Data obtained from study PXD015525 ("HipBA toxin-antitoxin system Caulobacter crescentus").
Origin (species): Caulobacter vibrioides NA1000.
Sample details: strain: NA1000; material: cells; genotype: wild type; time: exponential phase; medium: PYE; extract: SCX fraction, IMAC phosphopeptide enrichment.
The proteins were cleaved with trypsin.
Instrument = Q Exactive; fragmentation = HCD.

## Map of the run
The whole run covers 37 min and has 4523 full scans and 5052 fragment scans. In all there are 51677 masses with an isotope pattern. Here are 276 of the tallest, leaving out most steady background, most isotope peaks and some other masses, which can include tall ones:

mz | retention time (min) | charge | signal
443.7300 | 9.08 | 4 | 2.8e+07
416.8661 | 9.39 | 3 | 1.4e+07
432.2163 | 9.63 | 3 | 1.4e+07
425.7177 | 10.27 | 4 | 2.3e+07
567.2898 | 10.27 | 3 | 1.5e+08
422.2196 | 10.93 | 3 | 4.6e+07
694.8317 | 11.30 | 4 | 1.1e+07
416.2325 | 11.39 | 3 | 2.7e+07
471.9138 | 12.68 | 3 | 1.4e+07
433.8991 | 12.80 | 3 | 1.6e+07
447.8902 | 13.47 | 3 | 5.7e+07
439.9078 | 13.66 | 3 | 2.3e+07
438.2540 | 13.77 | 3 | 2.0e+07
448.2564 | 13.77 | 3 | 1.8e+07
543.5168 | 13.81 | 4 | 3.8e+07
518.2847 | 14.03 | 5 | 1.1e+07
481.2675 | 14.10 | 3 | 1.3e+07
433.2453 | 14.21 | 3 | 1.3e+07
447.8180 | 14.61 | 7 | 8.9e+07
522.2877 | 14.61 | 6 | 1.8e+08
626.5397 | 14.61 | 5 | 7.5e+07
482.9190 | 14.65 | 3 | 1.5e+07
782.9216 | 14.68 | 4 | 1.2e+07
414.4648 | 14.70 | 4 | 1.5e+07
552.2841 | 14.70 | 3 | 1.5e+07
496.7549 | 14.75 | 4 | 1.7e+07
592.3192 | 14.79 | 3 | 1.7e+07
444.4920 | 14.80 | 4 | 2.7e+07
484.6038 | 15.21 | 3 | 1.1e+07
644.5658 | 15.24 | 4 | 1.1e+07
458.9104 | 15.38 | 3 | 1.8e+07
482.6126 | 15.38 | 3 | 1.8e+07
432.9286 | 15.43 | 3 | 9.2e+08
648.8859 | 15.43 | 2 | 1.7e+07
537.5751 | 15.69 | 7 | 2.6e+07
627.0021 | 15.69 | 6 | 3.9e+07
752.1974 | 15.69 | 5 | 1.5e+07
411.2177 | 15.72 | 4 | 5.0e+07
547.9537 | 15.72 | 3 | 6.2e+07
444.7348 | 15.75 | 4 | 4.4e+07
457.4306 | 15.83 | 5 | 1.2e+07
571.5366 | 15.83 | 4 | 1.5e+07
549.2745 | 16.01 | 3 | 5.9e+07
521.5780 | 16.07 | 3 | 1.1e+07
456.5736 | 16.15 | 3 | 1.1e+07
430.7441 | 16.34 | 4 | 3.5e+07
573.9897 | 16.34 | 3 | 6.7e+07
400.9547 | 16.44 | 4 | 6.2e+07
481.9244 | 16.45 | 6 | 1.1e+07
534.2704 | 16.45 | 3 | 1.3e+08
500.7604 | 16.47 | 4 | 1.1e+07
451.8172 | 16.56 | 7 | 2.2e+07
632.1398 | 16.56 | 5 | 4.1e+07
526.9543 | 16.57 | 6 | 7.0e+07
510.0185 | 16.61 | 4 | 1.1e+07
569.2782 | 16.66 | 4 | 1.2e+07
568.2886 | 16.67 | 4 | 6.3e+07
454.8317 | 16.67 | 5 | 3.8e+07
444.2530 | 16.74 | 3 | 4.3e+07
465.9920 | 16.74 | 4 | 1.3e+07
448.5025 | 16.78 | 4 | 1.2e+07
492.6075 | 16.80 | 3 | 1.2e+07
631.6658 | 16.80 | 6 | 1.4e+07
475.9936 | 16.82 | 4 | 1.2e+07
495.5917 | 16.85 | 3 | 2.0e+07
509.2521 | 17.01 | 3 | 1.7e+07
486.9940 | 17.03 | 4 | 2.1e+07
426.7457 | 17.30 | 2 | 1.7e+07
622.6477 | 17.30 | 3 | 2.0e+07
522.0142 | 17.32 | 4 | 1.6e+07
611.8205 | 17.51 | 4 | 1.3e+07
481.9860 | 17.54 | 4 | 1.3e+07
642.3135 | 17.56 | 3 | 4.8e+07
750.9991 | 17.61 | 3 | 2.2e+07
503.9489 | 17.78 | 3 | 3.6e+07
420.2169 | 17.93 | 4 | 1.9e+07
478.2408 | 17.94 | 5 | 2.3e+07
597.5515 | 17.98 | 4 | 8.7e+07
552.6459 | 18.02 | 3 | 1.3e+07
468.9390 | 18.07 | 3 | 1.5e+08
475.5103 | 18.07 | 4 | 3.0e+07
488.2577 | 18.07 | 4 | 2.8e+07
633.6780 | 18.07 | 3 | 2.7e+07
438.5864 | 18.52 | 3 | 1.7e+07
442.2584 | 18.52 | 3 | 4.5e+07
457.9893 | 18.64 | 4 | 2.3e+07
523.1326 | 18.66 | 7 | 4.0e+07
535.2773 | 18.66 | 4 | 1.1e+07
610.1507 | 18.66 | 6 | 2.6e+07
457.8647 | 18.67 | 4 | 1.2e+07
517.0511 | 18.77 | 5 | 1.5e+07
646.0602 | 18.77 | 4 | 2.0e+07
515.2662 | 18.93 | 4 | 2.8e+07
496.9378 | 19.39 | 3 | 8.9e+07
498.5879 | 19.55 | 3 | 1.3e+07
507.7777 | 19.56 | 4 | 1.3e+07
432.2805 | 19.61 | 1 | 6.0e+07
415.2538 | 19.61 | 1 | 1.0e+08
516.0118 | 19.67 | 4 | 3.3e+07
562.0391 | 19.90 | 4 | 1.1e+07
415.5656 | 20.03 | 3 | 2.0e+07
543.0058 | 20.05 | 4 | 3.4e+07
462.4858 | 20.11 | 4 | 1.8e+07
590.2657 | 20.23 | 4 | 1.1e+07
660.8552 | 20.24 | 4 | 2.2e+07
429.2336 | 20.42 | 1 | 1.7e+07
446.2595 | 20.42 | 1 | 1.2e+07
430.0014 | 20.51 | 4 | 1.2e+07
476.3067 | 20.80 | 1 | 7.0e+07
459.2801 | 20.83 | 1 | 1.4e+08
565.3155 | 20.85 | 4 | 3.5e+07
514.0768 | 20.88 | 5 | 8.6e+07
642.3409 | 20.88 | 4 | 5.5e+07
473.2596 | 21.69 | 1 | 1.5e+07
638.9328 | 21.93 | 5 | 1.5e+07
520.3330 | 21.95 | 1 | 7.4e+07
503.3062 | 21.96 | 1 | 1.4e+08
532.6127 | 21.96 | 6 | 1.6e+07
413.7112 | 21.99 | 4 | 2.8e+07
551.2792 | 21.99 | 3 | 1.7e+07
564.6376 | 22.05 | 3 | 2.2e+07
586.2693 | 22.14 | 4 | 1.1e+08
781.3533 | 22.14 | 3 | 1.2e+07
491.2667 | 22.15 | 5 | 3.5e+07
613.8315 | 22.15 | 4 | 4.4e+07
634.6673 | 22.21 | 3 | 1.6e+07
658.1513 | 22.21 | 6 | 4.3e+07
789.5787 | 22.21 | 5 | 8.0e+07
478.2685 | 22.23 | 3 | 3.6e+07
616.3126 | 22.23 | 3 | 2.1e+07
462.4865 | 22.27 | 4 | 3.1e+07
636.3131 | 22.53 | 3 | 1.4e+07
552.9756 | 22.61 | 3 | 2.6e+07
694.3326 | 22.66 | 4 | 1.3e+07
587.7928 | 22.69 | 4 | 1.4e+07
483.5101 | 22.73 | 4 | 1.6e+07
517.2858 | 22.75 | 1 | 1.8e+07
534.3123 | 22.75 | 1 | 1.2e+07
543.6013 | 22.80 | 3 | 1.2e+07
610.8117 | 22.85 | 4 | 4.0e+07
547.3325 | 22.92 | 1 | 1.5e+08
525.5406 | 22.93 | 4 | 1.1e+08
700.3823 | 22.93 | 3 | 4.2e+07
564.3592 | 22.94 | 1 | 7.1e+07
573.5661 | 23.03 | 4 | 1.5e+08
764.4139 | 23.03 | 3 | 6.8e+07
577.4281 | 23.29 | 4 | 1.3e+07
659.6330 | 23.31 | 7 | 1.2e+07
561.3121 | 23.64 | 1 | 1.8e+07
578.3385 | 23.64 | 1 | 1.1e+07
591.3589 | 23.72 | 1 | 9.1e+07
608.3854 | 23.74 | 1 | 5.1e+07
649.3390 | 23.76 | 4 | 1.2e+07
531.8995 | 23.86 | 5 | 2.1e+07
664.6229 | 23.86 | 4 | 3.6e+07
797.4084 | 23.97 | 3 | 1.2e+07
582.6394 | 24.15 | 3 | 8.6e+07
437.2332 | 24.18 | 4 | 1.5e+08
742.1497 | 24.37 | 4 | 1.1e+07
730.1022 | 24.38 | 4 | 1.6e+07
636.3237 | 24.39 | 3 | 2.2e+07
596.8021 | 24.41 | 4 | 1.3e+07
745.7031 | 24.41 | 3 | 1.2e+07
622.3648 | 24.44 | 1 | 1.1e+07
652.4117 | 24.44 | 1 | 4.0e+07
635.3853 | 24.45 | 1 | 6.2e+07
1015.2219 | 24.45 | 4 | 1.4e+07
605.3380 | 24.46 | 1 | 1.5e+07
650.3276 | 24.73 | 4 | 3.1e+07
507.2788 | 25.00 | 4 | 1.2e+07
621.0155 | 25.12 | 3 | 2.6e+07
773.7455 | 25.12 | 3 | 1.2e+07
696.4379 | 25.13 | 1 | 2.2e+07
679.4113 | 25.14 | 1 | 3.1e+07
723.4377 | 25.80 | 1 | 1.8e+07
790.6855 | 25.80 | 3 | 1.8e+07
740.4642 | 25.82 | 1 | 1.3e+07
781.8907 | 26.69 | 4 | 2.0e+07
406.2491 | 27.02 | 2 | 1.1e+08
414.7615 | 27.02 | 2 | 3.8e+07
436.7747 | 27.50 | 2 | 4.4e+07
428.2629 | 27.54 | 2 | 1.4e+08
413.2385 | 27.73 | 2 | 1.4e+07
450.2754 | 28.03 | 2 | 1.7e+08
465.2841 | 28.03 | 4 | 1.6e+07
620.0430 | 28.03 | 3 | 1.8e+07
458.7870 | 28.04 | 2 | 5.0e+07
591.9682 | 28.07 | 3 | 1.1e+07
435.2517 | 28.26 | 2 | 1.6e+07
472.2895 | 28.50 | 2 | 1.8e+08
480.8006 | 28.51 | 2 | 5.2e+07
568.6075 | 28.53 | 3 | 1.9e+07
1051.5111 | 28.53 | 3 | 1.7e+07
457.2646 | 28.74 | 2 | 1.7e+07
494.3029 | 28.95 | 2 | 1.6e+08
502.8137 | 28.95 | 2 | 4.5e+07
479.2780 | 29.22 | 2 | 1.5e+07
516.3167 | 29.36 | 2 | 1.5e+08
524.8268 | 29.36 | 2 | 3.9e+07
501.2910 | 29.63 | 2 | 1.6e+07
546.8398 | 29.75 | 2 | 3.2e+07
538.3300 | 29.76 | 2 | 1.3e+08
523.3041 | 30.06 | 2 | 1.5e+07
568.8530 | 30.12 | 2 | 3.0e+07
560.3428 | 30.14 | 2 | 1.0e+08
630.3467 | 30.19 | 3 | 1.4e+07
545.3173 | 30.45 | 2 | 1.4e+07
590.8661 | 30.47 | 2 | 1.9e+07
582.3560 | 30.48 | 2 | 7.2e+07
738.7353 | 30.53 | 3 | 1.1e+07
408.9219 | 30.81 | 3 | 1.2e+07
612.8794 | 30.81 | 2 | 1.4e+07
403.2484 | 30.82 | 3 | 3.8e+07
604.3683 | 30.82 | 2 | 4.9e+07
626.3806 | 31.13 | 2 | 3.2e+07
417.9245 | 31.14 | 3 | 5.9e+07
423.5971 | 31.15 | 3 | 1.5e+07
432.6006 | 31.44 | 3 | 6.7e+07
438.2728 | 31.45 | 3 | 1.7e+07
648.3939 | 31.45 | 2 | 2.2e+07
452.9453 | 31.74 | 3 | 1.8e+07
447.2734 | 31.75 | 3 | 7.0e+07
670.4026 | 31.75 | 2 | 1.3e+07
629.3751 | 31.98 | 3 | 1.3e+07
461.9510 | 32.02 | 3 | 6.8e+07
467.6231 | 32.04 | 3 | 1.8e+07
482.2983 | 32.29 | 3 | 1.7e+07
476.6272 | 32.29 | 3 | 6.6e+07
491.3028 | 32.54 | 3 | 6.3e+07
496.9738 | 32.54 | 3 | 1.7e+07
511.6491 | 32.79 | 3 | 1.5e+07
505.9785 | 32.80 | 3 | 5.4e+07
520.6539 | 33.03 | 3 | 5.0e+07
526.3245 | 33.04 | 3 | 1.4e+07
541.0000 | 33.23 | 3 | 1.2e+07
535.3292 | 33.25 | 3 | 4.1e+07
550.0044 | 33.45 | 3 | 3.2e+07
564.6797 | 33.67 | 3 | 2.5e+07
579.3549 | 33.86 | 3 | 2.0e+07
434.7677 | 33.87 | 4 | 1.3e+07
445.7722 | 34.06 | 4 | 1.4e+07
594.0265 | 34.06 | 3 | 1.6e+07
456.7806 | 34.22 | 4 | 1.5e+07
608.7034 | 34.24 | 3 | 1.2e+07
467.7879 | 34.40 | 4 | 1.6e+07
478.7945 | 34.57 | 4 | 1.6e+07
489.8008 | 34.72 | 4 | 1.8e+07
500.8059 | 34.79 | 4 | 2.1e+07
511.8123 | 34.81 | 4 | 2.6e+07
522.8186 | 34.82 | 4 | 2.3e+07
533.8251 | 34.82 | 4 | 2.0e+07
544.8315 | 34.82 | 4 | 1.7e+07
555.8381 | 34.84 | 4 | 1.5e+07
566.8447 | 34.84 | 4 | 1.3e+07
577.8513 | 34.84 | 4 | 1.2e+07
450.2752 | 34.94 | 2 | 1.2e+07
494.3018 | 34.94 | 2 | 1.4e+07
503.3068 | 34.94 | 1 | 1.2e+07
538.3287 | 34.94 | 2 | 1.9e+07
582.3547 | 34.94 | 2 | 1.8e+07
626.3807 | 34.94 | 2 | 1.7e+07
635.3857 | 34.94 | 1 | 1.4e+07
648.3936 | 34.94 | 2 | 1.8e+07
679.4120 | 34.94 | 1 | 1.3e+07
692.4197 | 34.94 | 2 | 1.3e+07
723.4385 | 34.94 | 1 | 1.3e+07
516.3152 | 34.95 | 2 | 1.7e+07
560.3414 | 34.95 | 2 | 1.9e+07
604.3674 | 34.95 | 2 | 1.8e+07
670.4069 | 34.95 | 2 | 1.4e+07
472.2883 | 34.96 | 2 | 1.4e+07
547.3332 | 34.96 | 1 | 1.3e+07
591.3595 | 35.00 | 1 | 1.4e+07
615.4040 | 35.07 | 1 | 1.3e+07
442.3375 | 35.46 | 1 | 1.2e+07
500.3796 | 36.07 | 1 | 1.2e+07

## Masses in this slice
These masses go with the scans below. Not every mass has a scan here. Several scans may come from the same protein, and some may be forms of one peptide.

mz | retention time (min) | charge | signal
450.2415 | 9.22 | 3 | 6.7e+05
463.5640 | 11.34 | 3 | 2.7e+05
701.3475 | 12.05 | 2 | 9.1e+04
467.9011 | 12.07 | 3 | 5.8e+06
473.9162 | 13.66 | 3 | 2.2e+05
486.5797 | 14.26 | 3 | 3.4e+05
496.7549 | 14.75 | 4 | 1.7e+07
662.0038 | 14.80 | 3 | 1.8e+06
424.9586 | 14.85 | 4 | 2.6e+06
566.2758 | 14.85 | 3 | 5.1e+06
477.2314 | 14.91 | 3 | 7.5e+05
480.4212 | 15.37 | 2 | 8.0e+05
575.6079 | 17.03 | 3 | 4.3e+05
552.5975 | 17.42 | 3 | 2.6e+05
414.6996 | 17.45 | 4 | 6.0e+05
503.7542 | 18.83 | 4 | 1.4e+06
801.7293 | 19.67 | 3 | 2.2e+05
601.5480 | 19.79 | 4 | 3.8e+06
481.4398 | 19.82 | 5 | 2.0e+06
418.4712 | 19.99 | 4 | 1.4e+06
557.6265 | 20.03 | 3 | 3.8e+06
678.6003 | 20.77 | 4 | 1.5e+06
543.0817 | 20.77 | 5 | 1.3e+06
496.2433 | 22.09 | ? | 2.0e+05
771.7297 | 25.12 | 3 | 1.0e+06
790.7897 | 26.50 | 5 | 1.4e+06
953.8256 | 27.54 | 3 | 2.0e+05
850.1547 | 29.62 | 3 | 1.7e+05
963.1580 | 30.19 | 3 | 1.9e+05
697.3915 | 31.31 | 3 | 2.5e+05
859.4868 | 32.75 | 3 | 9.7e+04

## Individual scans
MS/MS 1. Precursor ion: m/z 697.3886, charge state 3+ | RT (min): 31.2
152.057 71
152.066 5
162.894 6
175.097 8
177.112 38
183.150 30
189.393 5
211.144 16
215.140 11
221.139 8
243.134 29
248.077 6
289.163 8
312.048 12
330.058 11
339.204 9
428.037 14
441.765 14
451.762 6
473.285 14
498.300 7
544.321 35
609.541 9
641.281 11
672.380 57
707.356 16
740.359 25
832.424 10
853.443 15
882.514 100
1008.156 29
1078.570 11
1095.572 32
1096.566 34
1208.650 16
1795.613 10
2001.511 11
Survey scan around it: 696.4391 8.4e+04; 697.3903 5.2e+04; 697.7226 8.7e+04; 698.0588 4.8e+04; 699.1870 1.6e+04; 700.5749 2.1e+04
Sequence: ELIPQHMFVIPIQAAIGGR
ID confidence: 90%
Fragment annotation:
289.163	y3
473.285	y5
544.321	y6
672.380	y7
882.514	y9
441.765	y9++
498.300	y10++
243.134	b2
1095.572	b9
1208.650	b10
215.140	a2
183.150	int IP-CO
211.144	int IP
339.204	int IPQ
740.359	int PQHMFV

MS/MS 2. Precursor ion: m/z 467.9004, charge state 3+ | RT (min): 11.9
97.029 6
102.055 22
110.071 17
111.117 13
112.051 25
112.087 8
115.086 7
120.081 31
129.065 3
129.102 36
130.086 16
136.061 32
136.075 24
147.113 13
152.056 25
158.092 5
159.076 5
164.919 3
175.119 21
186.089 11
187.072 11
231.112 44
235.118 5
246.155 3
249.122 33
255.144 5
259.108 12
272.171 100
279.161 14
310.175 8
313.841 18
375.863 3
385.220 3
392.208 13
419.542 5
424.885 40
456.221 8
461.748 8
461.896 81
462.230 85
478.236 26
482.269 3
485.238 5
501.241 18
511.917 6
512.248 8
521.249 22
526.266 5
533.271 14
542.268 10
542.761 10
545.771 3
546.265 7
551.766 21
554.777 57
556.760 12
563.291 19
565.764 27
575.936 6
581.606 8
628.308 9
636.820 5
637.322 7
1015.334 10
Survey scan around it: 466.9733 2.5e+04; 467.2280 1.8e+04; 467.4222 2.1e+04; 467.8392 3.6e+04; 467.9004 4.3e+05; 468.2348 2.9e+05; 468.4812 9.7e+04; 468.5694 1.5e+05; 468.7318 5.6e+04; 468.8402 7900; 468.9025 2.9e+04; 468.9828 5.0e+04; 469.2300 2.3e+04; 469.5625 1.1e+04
Sequence: EFGERPEREPR
ID confidence: 99%
Fragment annotation:
175.119	y1
272.171	y2
279.161	y4++
392.208	y6++
563.291	y9++
375.863	y9+++
636.820	y10++
424.885	y10+++
501.241	b8++
565.764	b9++
158.092	y1-NH3
255.144	y2-NH3
461.748	y7-NH3++
526.266	y8-NH3++
554.777	y9-NH3++
628.308	y10-NH3++
259.108	b2-H2O
556.760	b9-H2O++
102.055	a1
249.122	a2
461.896	parent-H2O+++
159.076	int GE-CO
187.072	int GE
512.248	int ERPE
112.087	Imm-R-NH3
120.081	Imm-F
462.230	parent-H2O+++ isotope
637.322	y10++ isotope

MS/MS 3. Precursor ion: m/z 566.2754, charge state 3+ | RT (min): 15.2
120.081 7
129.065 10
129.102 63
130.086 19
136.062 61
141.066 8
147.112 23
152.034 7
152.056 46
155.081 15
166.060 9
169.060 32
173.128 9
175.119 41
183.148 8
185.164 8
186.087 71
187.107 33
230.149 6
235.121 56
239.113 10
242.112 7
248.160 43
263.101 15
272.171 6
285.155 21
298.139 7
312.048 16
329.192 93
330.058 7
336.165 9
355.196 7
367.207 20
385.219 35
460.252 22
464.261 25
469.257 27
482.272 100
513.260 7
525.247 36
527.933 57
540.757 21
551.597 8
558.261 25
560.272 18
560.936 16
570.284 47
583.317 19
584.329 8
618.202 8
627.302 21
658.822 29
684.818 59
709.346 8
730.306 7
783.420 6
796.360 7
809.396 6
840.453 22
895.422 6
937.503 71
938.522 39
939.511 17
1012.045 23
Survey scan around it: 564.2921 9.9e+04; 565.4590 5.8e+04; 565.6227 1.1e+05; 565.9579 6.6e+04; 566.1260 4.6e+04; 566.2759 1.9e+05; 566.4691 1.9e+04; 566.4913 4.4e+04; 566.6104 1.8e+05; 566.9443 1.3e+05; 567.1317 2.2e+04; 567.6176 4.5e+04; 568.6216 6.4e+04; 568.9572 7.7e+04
Sequence: DFTPRPPRGDNDGPR
ID confidence: 99%
Fragment annotation:
175.119	y1
272.171	y2
329.192	y3
558.261	y5
730.306	y7
540.757	y10++
527.933	y14+++
263.101	b2
570.284	b10++
627.302	b11++
684.818	b12++
658.822	y12-NH3++
709.346	y13-NH3++
560.272	parent-H2O+++
120.081	Imm-F

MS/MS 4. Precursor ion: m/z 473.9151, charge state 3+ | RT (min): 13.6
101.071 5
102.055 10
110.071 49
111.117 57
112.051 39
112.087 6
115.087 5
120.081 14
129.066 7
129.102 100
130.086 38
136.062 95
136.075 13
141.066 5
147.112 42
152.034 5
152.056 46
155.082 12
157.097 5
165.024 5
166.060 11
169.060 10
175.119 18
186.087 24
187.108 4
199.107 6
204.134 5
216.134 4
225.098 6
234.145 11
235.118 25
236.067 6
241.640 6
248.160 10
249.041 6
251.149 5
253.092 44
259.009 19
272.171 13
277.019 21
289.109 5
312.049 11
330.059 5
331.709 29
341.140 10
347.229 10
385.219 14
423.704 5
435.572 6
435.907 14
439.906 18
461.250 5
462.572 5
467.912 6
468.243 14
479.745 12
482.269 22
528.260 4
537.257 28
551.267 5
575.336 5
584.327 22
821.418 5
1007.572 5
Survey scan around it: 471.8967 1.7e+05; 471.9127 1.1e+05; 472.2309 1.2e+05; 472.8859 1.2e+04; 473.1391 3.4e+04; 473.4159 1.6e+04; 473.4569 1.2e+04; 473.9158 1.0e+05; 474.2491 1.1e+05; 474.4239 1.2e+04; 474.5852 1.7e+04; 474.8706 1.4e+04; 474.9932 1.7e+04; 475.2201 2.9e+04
Sequence: DHIERGHLDLSK
ID confidence: 99%
Fragment annotation:
147.112	y1
234.145	y2
347.229	y3
575.336	y5
584.327	y10++
435.572	y11+++
253.092	b2
479.745	b8++
537.257	b9++
129.102	y1-H2O
130.086	y1-NH3
216.134	y2-H2O
225.098	a2
467.912	parent-H2O+++
468.243	parent-NH3+++
102.055	Imm-E
110.071	Imm-H
112.087	Imm-R-NH3

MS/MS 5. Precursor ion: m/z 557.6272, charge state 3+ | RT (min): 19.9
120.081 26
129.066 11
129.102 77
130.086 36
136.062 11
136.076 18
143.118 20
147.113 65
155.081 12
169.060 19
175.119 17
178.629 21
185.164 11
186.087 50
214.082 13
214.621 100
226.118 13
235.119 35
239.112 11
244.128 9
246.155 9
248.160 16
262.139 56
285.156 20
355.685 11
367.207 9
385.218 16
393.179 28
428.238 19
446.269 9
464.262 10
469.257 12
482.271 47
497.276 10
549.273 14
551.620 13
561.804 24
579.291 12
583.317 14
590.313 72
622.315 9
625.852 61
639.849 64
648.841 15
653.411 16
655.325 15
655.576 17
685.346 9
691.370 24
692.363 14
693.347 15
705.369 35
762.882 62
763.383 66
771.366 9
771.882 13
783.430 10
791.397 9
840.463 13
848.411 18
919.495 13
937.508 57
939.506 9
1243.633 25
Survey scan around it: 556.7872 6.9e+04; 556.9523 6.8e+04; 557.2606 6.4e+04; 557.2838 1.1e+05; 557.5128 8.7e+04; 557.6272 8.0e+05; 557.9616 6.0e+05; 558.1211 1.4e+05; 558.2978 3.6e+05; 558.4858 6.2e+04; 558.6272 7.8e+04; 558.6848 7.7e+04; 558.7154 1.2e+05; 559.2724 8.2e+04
Sequence: RRDPGQLGLEGVMDK
ID confidence: 99%
Fragment annotation:
147.113	y1
262.139	y2
393.179	y3
549.273	y5
791.397	y7
848.411	y8
1243.633	y12
622.315	y12++
428.238	b3
214.621	b3++
355.685	b6++
561.804	b10++
590.313	b11++
639.849	b12++
705.369	b13++
762.882	b14++
129.102	y1-H2O
130.086	y1-NH3
244.128	y2-H2O
692.363	b6-H2O
693.347	b6-NH3
551.620	parent-H2O+++
155.081	int PG
186.087	int GQ
763.383	b14++ isotope

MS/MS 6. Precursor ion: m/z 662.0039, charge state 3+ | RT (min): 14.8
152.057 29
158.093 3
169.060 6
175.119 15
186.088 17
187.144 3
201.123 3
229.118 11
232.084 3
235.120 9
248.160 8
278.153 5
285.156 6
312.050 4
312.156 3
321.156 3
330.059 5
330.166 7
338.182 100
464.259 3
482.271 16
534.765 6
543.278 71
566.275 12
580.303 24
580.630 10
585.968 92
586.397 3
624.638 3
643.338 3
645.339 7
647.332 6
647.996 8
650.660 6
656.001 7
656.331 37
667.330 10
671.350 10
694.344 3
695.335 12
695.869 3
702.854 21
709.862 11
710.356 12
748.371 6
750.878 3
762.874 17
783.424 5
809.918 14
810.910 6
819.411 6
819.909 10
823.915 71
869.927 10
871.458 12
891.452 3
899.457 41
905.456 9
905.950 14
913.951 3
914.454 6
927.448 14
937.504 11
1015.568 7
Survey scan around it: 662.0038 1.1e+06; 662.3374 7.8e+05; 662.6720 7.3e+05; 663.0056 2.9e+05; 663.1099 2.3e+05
Sequence: IDTIGRNEPHRDIEYR
ID confidence: 90%
Fragment annotation:
175.119	y1
338.182	y2
580.303	y4
695.335	y5
543.278	y8++
585.968	y14+++
229.118	b2
330.166	b3
899.457	b8
645.339	b11++
702.854	b12++
823.915	b14++
905.456	b15++
158.093	y1-NH3
321.156	y2-NH3
534.765	y8-NH3++
762.874	y12-NH3++
819.411	y13-NH3++
869.927	y14-NH3++
927.448	y15-NH3++
312.156	b3-H2O
694.344	b12-NH3++
750.878	b13-NH3++
201.123	a2
871.458	a8
656.001	parent-H2O+++
656.331	parent-NH3+++
235.120	int PH
748.371	int PHRDIE
819.909	y13-NH3++ isotope
905.950	b15++ isotope

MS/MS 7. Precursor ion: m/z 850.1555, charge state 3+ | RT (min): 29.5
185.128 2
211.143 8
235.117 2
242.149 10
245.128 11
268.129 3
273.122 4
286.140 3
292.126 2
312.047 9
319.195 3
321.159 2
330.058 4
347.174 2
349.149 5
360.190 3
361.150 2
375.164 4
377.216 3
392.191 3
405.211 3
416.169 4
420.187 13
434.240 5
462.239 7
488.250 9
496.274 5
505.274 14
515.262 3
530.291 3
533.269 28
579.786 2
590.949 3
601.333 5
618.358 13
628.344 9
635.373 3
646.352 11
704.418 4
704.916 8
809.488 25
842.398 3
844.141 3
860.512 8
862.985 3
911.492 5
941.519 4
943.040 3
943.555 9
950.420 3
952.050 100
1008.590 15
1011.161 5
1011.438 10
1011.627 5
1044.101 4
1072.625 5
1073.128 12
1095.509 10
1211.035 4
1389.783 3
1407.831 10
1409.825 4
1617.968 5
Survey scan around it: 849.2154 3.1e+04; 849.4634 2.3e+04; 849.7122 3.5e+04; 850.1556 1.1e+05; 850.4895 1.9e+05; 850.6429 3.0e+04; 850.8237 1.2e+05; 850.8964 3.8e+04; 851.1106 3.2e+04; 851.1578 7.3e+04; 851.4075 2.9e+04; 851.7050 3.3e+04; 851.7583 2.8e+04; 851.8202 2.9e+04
Sequence: IAGYGALPSTPLPEVPRAVGGILTAK
ID confidence: 90%
Fragment annotation:
319.195	y3
1407.831	y14
704.418	y14++
1617.968	y16
809.488	y16++
952.050	y19++
1008.590	y20++
1044.101	y21++
1072.625	y22++
185.128	b2
242.149	b3
405.211	b4
462.239	b5
533.269	b6
646.352	b7
943.040	y19-H2O++
943.555	y19-NH3++
515.262	b6-H2O
628.344	b7-H2O
377.216	a4
434.240	a5
505.274	a6
618.358	a7
844.141	parent-H2O+++
211.143	int LP
268.129	int PST-H2O
286.140	int PST
292.126	int AGY
349.149	int AGYG
496.274	int PSTPL
1073.128	y22++ isotope

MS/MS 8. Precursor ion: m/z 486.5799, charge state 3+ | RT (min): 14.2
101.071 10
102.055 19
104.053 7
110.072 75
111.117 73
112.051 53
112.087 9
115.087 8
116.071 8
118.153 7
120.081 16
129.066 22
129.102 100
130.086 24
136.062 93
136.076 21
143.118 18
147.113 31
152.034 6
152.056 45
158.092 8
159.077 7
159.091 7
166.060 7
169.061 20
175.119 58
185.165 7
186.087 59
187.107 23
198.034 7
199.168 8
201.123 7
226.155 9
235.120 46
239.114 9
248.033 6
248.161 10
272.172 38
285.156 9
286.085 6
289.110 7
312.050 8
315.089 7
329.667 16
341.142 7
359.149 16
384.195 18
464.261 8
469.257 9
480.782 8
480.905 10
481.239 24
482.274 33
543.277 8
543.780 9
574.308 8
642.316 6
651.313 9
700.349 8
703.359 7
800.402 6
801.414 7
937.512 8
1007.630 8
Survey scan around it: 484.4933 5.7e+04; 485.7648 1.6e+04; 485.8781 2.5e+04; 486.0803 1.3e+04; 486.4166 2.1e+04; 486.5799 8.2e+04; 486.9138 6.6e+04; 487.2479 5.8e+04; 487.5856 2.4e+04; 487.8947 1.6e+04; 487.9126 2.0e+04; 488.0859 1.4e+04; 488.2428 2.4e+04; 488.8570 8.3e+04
Sequence: RSEERPEWAAAR
ID confidence: 90%
Fragment annotation:
175.119	y1
574.308	y5
703.359	y6
800.402	y7
543.277	y9++
651.313	y11++
329.667	b5++
642.316	b11++
158.092	y1-NH3
480.905	parent-NH3+++
102.055	Imm-E
112.087	Imm-R-NH3
159.091	Imm-W
543.780	y9++ isotope

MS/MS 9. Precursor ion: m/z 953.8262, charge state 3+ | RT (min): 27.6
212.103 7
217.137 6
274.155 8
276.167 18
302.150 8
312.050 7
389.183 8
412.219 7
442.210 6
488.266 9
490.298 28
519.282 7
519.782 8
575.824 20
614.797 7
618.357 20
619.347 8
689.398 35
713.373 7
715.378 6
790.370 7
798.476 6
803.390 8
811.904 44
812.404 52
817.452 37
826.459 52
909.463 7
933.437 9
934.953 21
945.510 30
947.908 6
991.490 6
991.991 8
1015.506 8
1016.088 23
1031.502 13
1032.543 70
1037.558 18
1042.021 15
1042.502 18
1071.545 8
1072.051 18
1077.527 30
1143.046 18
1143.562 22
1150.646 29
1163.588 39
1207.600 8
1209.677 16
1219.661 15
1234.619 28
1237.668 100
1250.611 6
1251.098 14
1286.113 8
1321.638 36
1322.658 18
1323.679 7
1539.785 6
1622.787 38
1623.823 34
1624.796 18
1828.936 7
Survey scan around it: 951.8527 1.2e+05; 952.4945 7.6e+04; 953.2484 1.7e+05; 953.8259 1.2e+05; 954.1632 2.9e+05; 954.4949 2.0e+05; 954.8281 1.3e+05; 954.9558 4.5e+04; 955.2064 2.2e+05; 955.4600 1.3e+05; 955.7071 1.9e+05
Sequence: VMTRPQLPNLSPGFSAMSQQAQTLTR
ID confidence: 99%
Fragment annotation:
276.167	y2
490.298	y4
618.357	y5
689.398	y6
817.452	y7
945.510	y8
1032.543	y9
1163.588	y10
1234.619	y11
1321.638	y12
1622.787	y15
811.904	y15++
488.266	b4
713.373	b6
826.459	b7
1037.558	b9
519.282	b9++
1150.646	b10
575.824	b10++
1237.668	b11
619.347	b11++
1015.506	y9-NH3
803.390	y15-NH3++
1219.661	b11-H2O
1077.527	b20-NH3++
1209.677	a11
212.103	int PN
302.150	int PGF
389.183	int SPGF
412.219	int PNLS
519.782	b9++ isotope
812.404	y15++ isotope

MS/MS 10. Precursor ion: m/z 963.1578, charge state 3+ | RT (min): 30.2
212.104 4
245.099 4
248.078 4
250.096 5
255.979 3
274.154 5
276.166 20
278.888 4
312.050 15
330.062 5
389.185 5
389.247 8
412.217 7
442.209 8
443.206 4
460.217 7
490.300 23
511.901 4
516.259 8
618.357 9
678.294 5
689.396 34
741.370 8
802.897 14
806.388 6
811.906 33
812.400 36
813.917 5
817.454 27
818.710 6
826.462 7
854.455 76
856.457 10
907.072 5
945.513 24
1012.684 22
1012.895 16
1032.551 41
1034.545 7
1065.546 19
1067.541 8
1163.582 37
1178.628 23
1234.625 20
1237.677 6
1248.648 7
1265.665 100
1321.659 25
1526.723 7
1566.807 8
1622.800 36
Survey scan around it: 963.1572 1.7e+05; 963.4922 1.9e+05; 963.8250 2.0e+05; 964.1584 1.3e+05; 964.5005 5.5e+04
Against scan 9, the neutral mass is about 27.99 Da heavier. Recurring here: that scan's y7, y8, y9, y10, y11, y12, y15 and y15++. Moved by the same mass: scan 9's b4 to 516.259, b6 to 741.370, b7 to 854.455, b9 to 1065.546, b10 to 1178.628.
Sequence: [+27.9949]-VMTRPQLPNLSPGFSAMSQQAQTLTR
ID confidence: 85%
Fragment annotation:
276.166	y2
389.247	y3
490.300	y4
618.357	y5
689.396	y6
817.454	y7
945.513	y8
1032.551	y9
1163.582	y10
1234.625	y11
1321.659	y12
1622.800	y15
811.906	y15++
516.259	b4
741.370	b6
854.455	b7
1065.546	b9
1178.628	b10
1265.665	b11
1566.807	b14
802.897	y15-H2O++
1248.648	b11-NH3
826.462	a7
1237.677	a11
212.104	int PN
389.185	int SPGF
412.217	int PNLS
460.217	int PGFSA
812.400	y15++ isotope

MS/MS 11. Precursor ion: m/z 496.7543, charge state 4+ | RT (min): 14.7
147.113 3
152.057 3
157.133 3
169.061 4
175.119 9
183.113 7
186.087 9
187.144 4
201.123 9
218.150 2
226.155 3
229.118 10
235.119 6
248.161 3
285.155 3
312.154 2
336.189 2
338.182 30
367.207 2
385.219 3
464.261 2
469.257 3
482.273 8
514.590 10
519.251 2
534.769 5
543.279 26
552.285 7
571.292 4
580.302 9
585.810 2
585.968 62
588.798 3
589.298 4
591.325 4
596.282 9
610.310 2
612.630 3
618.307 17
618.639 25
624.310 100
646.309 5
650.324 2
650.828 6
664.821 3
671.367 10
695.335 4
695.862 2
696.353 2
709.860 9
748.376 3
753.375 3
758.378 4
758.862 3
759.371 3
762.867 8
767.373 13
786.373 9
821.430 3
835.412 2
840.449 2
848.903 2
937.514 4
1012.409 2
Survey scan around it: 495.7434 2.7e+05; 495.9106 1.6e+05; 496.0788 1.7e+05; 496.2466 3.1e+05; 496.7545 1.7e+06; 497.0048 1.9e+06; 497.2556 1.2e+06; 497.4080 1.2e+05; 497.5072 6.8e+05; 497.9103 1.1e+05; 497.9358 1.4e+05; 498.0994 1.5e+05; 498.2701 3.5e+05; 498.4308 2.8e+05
The same neutral mass as scan 6, at another charge and at about the same time. Recurring here: scan 6's b2, y1, y2, y5, y8++ and y14+++.
Sequence: IDTIGRNEPHRDIEYR
ID confidence: 99%
Fragment annotation:
175.119	y1
338.182	y2
695.335	y5
543.279	y8++
664.821	y10++
514.590	y12+++
552.285	y13+++
585.968	y14+++
624.310	y15+++
229.118	b2
534.769	y8-NH3++
762.867	y12-NH3++
312.154	b3-H2O
201.123	a2
235.119	int PH
385.219	int RDI
748.376	int PHRDIE

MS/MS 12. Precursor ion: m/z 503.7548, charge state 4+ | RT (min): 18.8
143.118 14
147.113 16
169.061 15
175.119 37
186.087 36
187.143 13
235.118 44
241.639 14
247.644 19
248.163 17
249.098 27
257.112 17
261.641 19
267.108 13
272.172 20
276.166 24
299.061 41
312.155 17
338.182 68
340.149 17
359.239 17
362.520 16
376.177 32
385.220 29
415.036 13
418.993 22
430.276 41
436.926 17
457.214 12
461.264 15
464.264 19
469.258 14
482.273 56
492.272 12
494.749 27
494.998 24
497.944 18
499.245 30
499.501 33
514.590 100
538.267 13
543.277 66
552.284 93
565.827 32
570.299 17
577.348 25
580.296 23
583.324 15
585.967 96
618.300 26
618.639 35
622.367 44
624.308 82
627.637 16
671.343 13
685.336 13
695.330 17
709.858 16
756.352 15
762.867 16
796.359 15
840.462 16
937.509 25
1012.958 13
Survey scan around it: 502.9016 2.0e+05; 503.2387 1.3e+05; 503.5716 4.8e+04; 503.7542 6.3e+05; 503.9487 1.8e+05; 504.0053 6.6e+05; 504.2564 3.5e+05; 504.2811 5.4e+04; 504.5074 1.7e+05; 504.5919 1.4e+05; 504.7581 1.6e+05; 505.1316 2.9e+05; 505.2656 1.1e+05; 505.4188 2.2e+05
Against scan 6, this peptide measures about 28.00 Da heavier. The peaks in common include that scan's y1, y2, y5, y8++ and y14+++. Moved by the same mass: that scan's b2 to 257.112.
Sequence: [+27.9949]-IDTIGRNEPHRDIEYR
ID confidence: 75%
Fragment annotation:
175.119	y1
338.182	y2
695.330	y5
494.749	y7++
543.277	y8++
362.520	y8+++
514.590	y12+++
552.284	y13+++
585.967	y14+++
624.308	y15+++
257.112	b2
762.867	y12-NH3++
340.149	b3-H2O
499.245	parent-H2O++++
499.501	parent-NH3++++
235.118	int PH
385.220	int RDI
457.214	int GRNE

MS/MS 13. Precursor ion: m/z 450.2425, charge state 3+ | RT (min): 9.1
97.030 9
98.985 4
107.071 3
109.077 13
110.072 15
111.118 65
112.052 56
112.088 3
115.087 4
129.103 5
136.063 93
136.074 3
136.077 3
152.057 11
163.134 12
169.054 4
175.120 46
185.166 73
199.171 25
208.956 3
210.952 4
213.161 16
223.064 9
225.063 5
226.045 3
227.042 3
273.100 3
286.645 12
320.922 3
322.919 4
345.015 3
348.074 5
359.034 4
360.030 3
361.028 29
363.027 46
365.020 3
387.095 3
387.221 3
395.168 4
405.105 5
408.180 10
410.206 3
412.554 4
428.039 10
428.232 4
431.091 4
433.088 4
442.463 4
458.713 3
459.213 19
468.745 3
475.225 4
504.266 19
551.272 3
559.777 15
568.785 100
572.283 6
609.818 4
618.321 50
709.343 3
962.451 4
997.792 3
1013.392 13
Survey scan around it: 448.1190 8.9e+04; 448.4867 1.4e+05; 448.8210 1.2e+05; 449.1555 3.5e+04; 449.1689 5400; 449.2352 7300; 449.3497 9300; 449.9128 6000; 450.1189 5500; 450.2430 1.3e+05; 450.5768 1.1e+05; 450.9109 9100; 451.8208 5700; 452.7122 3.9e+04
Sequence: IVEAARHPNADR
ID confidence: 99%
Fragment annotation:
175.120	y1
475.225	y4
572.283	y5
286.645	y5++
709.343	y6
468.745	y8++
504.266	y9++
568.785	y10++
618.321	y11++
213.161	b2
559.777	y10-H2O++
185.166	a2
110.072	Imm-H
112.088	Imm-R-NH3

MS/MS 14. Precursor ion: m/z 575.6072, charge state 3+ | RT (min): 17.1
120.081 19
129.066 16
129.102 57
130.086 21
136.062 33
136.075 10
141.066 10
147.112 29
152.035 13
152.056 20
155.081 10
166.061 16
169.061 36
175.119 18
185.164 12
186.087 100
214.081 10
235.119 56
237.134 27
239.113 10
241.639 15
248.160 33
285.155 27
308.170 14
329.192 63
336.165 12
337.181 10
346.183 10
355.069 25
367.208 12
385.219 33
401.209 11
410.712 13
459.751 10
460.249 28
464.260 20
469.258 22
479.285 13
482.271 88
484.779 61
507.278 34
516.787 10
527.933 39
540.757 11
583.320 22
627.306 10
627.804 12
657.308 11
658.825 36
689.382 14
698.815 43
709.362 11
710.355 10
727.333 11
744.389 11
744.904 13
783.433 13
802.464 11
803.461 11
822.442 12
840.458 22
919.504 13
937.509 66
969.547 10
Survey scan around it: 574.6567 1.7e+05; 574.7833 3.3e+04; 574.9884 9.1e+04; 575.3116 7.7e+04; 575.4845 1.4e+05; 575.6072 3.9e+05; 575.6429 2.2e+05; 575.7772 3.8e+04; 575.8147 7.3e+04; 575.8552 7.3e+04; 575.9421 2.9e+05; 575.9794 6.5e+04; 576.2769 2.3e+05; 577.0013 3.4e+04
Sequence: unknown

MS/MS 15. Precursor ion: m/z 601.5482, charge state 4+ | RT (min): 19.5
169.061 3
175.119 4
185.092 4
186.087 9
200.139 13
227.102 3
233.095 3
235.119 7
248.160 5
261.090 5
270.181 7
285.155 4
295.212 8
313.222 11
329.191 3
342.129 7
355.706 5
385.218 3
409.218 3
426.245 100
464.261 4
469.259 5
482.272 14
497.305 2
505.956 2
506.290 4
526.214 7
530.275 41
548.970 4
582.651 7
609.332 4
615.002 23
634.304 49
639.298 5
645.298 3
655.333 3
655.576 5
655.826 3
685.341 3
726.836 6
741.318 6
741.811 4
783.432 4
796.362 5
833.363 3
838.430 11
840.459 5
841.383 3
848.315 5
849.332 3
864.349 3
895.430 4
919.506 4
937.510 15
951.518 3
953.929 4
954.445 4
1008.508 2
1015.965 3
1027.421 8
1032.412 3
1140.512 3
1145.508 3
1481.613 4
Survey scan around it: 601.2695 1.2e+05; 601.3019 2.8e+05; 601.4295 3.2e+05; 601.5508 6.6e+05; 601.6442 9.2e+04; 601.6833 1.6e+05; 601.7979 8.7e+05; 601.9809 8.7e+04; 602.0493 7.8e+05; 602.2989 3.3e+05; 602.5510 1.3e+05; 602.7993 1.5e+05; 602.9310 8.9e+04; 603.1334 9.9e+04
Sequence: AKLPSPEDIYDDPRHGADPGPR
ID confidence: 90%
Fragment annotation:
175.119	y1
329.191	y3
426.245	y4
530.275	y10++
645.298	y12++
726.836	y13++
953.929	y17++
200.139	b2
313.222	b3
497.305	b5
838.430	b8
951.518	b9
409.218	y4-NH3
295.212	b3-H2O
185.092	int PS
227.102	int PE
342.129	int PED
526.214	int PSPED
634.304	int PRHGAD
639.298	int PSPEDI

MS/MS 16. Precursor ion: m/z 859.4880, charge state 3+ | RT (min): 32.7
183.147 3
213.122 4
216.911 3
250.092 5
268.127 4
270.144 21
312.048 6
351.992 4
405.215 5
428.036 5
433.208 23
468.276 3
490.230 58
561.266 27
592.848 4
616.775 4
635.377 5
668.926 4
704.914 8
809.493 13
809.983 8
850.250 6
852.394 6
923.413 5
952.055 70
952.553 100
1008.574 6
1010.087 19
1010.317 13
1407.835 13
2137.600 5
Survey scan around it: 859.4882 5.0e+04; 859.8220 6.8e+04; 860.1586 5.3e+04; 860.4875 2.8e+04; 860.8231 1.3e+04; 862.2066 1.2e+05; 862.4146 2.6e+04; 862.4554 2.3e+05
Sequence: [+27.9949]-IAGYGALPSTPLPEVPRAVGGILTAK
ID confidence: 40%
Fragment annotation:
1407.835	y14
809.493	y16++
952.055	y19++
213.122	b2
270.144	b3
433.208	b4
490.230	b5
561.266	b6
405.215	a4
952.553	y19++ isotope

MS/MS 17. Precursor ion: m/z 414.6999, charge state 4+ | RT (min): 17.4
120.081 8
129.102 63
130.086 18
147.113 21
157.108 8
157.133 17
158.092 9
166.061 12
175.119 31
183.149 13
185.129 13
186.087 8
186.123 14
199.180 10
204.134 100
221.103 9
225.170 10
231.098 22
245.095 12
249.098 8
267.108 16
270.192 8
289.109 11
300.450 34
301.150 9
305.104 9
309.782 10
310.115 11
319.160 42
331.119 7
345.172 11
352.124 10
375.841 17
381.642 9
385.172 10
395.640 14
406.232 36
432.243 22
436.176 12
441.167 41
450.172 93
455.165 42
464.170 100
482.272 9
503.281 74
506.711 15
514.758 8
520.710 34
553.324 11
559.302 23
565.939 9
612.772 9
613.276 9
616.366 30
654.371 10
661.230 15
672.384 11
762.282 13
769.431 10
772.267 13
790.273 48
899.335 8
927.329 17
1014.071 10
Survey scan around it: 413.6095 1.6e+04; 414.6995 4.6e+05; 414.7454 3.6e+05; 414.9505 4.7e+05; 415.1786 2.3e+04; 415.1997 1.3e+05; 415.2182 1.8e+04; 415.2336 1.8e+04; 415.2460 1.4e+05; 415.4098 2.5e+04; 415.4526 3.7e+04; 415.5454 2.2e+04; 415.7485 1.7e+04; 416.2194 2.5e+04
Sequence: [+27.9949]-HGEHGDEHLIALDGK
ID confidence: 85%
Fragment annotation:
147.113	y1
204.134	y2
319.160	y3
432.243	y4
503.281	y5
616.366	y6
166.061	b1
352.124	b3
245.095	b4++
661.230	b6
331.119	b6++
790.273	b7
395.640	b7++
927.329	b8
464.170	b8++
309.782	b8+++
520.710	b9++
385.172	b10+++
612.772	b11++
129.102	y1-H2O
130.086	y1-NH3
186.123	y2-H2O
301.150	y3-H2O
772.267	b7-H2O
455.165	b8-H2O++
762.282	a7
899.335	a8
157.133	int IA-CO
185.129	int IA
249.098	int EH-H2O
267.108	int EH
310.115	int HGD
613.276	b11++ isotope

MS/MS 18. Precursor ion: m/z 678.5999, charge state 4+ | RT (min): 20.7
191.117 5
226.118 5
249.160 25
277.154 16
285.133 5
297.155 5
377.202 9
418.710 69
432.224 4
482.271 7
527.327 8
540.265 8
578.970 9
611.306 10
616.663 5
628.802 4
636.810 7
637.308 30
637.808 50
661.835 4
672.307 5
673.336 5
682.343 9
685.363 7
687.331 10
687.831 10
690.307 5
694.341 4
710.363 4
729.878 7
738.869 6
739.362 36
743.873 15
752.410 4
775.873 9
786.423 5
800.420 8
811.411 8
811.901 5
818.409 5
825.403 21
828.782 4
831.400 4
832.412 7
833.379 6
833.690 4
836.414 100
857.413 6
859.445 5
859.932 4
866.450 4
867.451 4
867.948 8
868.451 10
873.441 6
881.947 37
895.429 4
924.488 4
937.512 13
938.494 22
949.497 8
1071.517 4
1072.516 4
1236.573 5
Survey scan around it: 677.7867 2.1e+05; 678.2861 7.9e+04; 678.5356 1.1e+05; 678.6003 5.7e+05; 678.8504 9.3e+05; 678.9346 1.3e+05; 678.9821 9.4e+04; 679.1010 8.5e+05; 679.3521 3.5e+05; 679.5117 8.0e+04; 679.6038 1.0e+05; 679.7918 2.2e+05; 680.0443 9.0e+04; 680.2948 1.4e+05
Sequence: IYLGTHGDNGAHKADVILPGAAYTEK
ID confidence: 99%
Fragment annotation:
377.202	y3
540.265	y4
611.306	y5
682.343	y6
739.362	y7
836.414	y8
418.710	y8++
949.497	y9
277.154	b2
685.363	b6
857.413	b8
1236.573	b12
775.873	b15++
825.403	b16++
881.947	b17++
938.494	b18++
818.409	y8-H2O
873.441	b17-NH3++
249.160	a2
226.118	int PGA
297.155	int PGAA

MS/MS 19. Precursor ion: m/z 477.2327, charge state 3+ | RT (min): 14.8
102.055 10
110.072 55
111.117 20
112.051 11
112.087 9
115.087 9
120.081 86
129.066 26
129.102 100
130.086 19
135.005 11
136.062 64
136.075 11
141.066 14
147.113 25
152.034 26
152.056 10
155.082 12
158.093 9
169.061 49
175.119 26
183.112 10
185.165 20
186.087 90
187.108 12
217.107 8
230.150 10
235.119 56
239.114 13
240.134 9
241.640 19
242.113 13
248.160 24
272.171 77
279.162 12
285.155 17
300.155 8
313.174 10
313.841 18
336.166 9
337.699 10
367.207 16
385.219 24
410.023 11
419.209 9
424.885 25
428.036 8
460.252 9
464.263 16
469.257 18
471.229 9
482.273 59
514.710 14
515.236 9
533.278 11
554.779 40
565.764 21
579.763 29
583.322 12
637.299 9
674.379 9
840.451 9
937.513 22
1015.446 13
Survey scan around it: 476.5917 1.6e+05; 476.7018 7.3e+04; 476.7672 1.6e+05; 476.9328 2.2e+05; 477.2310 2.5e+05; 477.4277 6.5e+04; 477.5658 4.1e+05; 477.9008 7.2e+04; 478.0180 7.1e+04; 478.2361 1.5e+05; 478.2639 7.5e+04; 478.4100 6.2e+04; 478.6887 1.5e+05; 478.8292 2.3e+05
Sequence: not identified

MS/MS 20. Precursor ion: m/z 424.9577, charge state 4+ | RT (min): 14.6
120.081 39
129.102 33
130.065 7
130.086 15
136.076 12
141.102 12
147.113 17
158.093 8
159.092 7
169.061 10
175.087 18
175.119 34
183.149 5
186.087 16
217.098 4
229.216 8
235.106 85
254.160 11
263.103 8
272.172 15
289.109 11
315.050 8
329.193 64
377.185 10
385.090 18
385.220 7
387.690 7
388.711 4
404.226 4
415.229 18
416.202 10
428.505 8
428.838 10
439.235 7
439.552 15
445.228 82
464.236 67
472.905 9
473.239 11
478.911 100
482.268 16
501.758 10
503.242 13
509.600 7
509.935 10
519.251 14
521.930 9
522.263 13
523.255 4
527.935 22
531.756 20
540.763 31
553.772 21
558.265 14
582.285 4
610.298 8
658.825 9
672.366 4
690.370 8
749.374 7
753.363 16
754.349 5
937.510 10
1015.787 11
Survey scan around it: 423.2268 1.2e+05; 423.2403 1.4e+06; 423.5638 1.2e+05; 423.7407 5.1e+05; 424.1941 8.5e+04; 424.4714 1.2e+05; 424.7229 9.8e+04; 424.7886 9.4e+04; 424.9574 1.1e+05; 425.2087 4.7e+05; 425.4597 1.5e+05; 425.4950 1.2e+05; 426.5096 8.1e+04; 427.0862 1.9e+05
The same neutral mass as scan 3, in a different charge state. Recurring here: scan 3's b2, y1, y2, y3, y5, y10++ and y14+++.
Sequence: DFTPRPPRGDNDGPR
ID confidence: 99%
Fragment annotation:
175.119	y1
272.172	y2
329.193	y3
558.265	y5
540.763	y10++
445.228	y12+++
478.911	y13+++
527.935	y14+++
263.103	b2
158.093	y1-NH3
254.160	y2-H2O
531.756	y10-H2O++
610.298	y11-NH3++
658.825	y12-NH3++
235.106	a2
120.081	Imm-F

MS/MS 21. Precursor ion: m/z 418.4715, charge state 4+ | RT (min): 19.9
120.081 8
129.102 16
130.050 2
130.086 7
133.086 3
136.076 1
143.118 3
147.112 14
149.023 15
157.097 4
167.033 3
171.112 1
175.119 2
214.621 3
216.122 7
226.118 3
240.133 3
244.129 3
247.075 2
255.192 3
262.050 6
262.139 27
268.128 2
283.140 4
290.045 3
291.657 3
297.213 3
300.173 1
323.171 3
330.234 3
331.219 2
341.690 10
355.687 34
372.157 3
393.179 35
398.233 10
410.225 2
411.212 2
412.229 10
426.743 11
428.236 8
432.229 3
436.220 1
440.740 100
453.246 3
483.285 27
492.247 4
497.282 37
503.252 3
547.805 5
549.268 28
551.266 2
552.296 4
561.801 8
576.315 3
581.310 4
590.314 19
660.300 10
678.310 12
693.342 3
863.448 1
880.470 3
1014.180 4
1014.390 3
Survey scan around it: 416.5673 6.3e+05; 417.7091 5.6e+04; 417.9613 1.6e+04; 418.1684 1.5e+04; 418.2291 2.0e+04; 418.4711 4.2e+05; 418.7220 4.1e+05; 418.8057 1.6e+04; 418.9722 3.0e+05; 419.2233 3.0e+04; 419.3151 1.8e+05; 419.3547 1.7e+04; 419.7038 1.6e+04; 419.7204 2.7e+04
Same neutral mass as scan 5, at another charge and at about the same time. Recurring here: that scan's b3++, b6++, b10++, b11++, y1, y2, y3 and y5.
Sequence: RRDPGQLGLEGVMDK
ID confidence: 99%
Fragment annotation:
147.112	y1
262.139	y2
393.179	y3
492.247	y4
549.268	y5
678.310	y6
428.236	b3
214.621	b3++
291.657	b5++
355.687	b6++
412.229	b7++
880.470	b8
440.740	b8++
497.282	b9++
561.801	b10++
590.314	b11++
129.102	y1-H2O
130.086	y1-NH3
244.129	y2-H2O
660.300	y6-H2O
410.225	b3-H2O
411.212	b3-NH3
693.342	b6-NH3
863.448	b8-NH3
432.229	b8-NH3++
581.310	b11-H2O++
143.118	int LG-CO
157.097	int GV
171.112	int LG
247.075	int MD
283.140	int PGQ
453.246	int PGQLG

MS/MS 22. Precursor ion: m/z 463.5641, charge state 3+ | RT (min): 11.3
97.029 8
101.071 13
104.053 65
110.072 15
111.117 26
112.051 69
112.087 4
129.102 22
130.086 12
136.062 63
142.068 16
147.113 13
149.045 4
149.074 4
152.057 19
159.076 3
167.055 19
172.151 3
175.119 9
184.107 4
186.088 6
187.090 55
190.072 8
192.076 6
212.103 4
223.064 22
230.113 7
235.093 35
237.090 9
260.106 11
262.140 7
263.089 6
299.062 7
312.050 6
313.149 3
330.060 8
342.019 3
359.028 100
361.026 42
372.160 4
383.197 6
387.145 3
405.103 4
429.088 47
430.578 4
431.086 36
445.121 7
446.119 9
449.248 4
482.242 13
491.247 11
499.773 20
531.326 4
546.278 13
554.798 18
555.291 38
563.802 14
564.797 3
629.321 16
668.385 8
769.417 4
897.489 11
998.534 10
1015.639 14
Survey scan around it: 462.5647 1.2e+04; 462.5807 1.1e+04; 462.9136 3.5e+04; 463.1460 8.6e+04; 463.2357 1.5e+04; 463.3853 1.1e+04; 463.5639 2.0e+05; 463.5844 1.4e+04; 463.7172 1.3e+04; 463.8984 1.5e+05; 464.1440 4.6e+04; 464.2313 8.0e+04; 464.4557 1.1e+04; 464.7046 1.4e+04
Sequence: MMQTGATHRIDK
ID confidence: 99%
Fragment annotation:
147.113	y1
262.140	y2
531.326	y4
668.385	y5
897.489	y8
449.248	y8++
998.534	y9
499.773	y9++
563.802	y10++
629.321	y11++
263.089	b2
129.102	y1-H2O
130.086	y1-NH3
554.798	y10-H2O++
555.291	y10-NH3++
235.093	a2
212.103	int TGA-H2O
230.113	int TGA
101.071	Imm-Q
104.053	Imm-M
110.072	Imm-H
112.087	Imm-R-NH3

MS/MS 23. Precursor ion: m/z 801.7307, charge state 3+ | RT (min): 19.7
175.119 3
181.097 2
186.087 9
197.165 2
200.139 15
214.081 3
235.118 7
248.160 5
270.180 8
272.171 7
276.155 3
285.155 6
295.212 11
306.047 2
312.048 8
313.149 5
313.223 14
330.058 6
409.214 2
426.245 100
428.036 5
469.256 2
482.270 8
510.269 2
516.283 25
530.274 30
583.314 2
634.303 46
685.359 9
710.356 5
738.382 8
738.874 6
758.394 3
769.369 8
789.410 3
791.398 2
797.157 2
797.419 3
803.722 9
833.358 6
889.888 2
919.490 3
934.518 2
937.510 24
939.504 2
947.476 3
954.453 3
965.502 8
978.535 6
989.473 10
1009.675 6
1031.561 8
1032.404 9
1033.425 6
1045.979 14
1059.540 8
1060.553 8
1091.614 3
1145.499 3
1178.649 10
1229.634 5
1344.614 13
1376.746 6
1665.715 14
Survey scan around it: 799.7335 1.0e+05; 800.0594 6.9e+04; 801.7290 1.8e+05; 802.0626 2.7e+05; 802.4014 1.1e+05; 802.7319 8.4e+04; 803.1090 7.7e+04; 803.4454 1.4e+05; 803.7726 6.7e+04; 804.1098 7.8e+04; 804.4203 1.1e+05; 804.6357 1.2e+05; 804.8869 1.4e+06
Same neutral mass as scan 15, at another charge and at about the same time. The peaks in common include that scan's b2, b3, y1, y4 and y10++.
Sequence: AKLPSPEDIYDDPRHGADPGPR
ID confidence: 90%
Fragment annotation:
175.119	y1
272.171	y2
426.245	y4
1059.540	y10
530.274	y10++
1045.979	y19++
200.139	b2
313.223	b3
989.473	b18++
409.214	y4-NH3
295.212	b3-H2O
634.303	int PRHGAD

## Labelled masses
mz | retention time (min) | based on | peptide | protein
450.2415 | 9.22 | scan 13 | IVEAARHPNADR | pheT
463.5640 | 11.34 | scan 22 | MMQTGATHRIDK | lepA
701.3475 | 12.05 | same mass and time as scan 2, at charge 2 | EFGERPEREPR | DEAD-box RNA helicase-like protein (A0A0H3C896)
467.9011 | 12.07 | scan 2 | EFGERPEREPR | DEAD-box RNA helicase-like protein (A0A0H3C896)
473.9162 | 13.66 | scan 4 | DHIERGHLDLSK | DEAD-box RNA helicase-like protein (A0A0H3C896)
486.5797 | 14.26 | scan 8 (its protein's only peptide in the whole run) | RSEERPEWAAAR | addA (rests on one peptide)
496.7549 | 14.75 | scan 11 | IDTIGRNEPHRDIEYR | DEAD-box RNA helicase-like protein (A0A0H3C896)
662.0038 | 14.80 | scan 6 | IDTIGRNEPHRDIEYR | DEAD-box RNA helicase-like protein (A0A0H3C896)
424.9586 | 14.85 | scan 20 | DFTPRPPRGDNDGPR | DEAD-box RNA helicase-like protein (A0A0H3C896)
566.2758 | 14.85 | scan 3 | DFTPRPPRGDNDGPR | DEAD-box RNA helicase-like protein (A0A0H3C896)
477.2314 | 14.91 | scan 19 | unlabelled | -
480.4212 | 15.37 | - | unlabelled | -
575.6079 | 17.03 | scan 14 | unlabelled | -
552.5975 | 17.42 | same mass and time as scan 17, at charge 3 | [+27.9949]-HGEHGDEHLIALDGK | pheT
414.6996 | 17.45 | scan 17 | [+27.9949]-HGEHGDEHLIALDGK | pheT
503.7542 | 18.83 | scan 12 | [+27.9949]-IDTIGRNEPHRDIEYR (uncertain) | DEAD-box RNA helicase-like protein (A0A0H3C896), if the peptide is right
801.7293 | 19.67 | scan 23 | AKLPSPEDIYDDPRHGADPGPR | DEAD-box RNA helicase-like protein (A0A0H3C896)
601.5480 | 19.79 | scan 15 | AKLPSPEDIYDDPRHGADPGPR | DEAD-box RNA helicase-like protein (A0A0H3C896)
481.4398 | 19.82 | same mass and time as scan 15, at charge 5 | AKLPSPEDIYDDPRHGADPGPR | DEAD-box RNA helicase-like protein (A0A0H3C896)
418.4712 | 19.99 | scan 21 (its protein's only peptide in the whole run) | RRDPGQLGLEGVMDK | Zinc-dependent metalloprotease, MMP subfamily 2 (A0A0H3CF07) (rests on one peptide)
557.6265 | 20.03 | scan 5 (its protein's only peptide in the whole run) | RRDPGQLGLEGVMDK | Zinc-dependent metalloprotease, MMP subfamily 2 (A0A0H3CF07) (rests on one peptide)
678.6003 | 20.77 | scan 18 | IYLGTHGDNGAHKADVILPGAAYTEK | nuoG
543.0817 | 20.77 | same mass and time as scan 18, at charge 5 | IYLGTHGDNGAHKADVILPGAAYTEK | nuoG
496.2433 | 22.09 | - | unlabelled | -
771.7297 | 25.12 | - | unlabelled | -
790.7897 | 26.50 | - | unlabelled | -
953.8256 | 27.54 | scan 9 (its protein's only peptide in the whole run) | VMTRPQLPNLSPGFSAMSQQAQTLTR | TonB-dependent receptor (A0A0H3C3S0) (rests on one peptide)
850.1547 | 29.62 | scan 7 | IAGYGALPSTPLPEVPRAVGGILTAK | pheT
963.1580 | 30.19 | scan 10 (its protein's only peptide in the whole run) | [+27.9949]-VMTRPQLPNLSPGFSAMSQQAQTLTR | TonB-dependent receptor (A0A0H3C3S0) (rests on one peptide)
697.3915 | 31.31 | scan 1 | ELIPQHMFVIPIQAAIGGR | lepA
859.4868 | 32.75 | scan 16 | [+27.9949]-IAGYGALPSTPLPEVPRAVGGILTAK (only a guess) | pheT, if the peptide is right

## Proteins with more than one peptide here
- Scans 1 and 22: 2 peptides of Elongation factor 4 (lepA, B8H2Z7). These scans cover residues 230-241 and 522-540 of its 602 residues.
- Scans 2, 3, 4, 6, 11, 15, 20 and 23: 5 peptides of DEAD-box RNA helicase-like protein (CCNA_01546, A0A0H3C896). These scans cover residues 136-147, 206-221, 425-446, 455-465 and 556-570 of its 741 residues. Scan 12 may belong here too.
- Scans 7, 13 and 17: 3 peptides of Phenylalanine--tRNA ligase beta subunit (pheT, Q9A9E5). These scans cover residues 50-61, 281-295 and 469-494 of its 799 residues. Scan 16 may belong here too.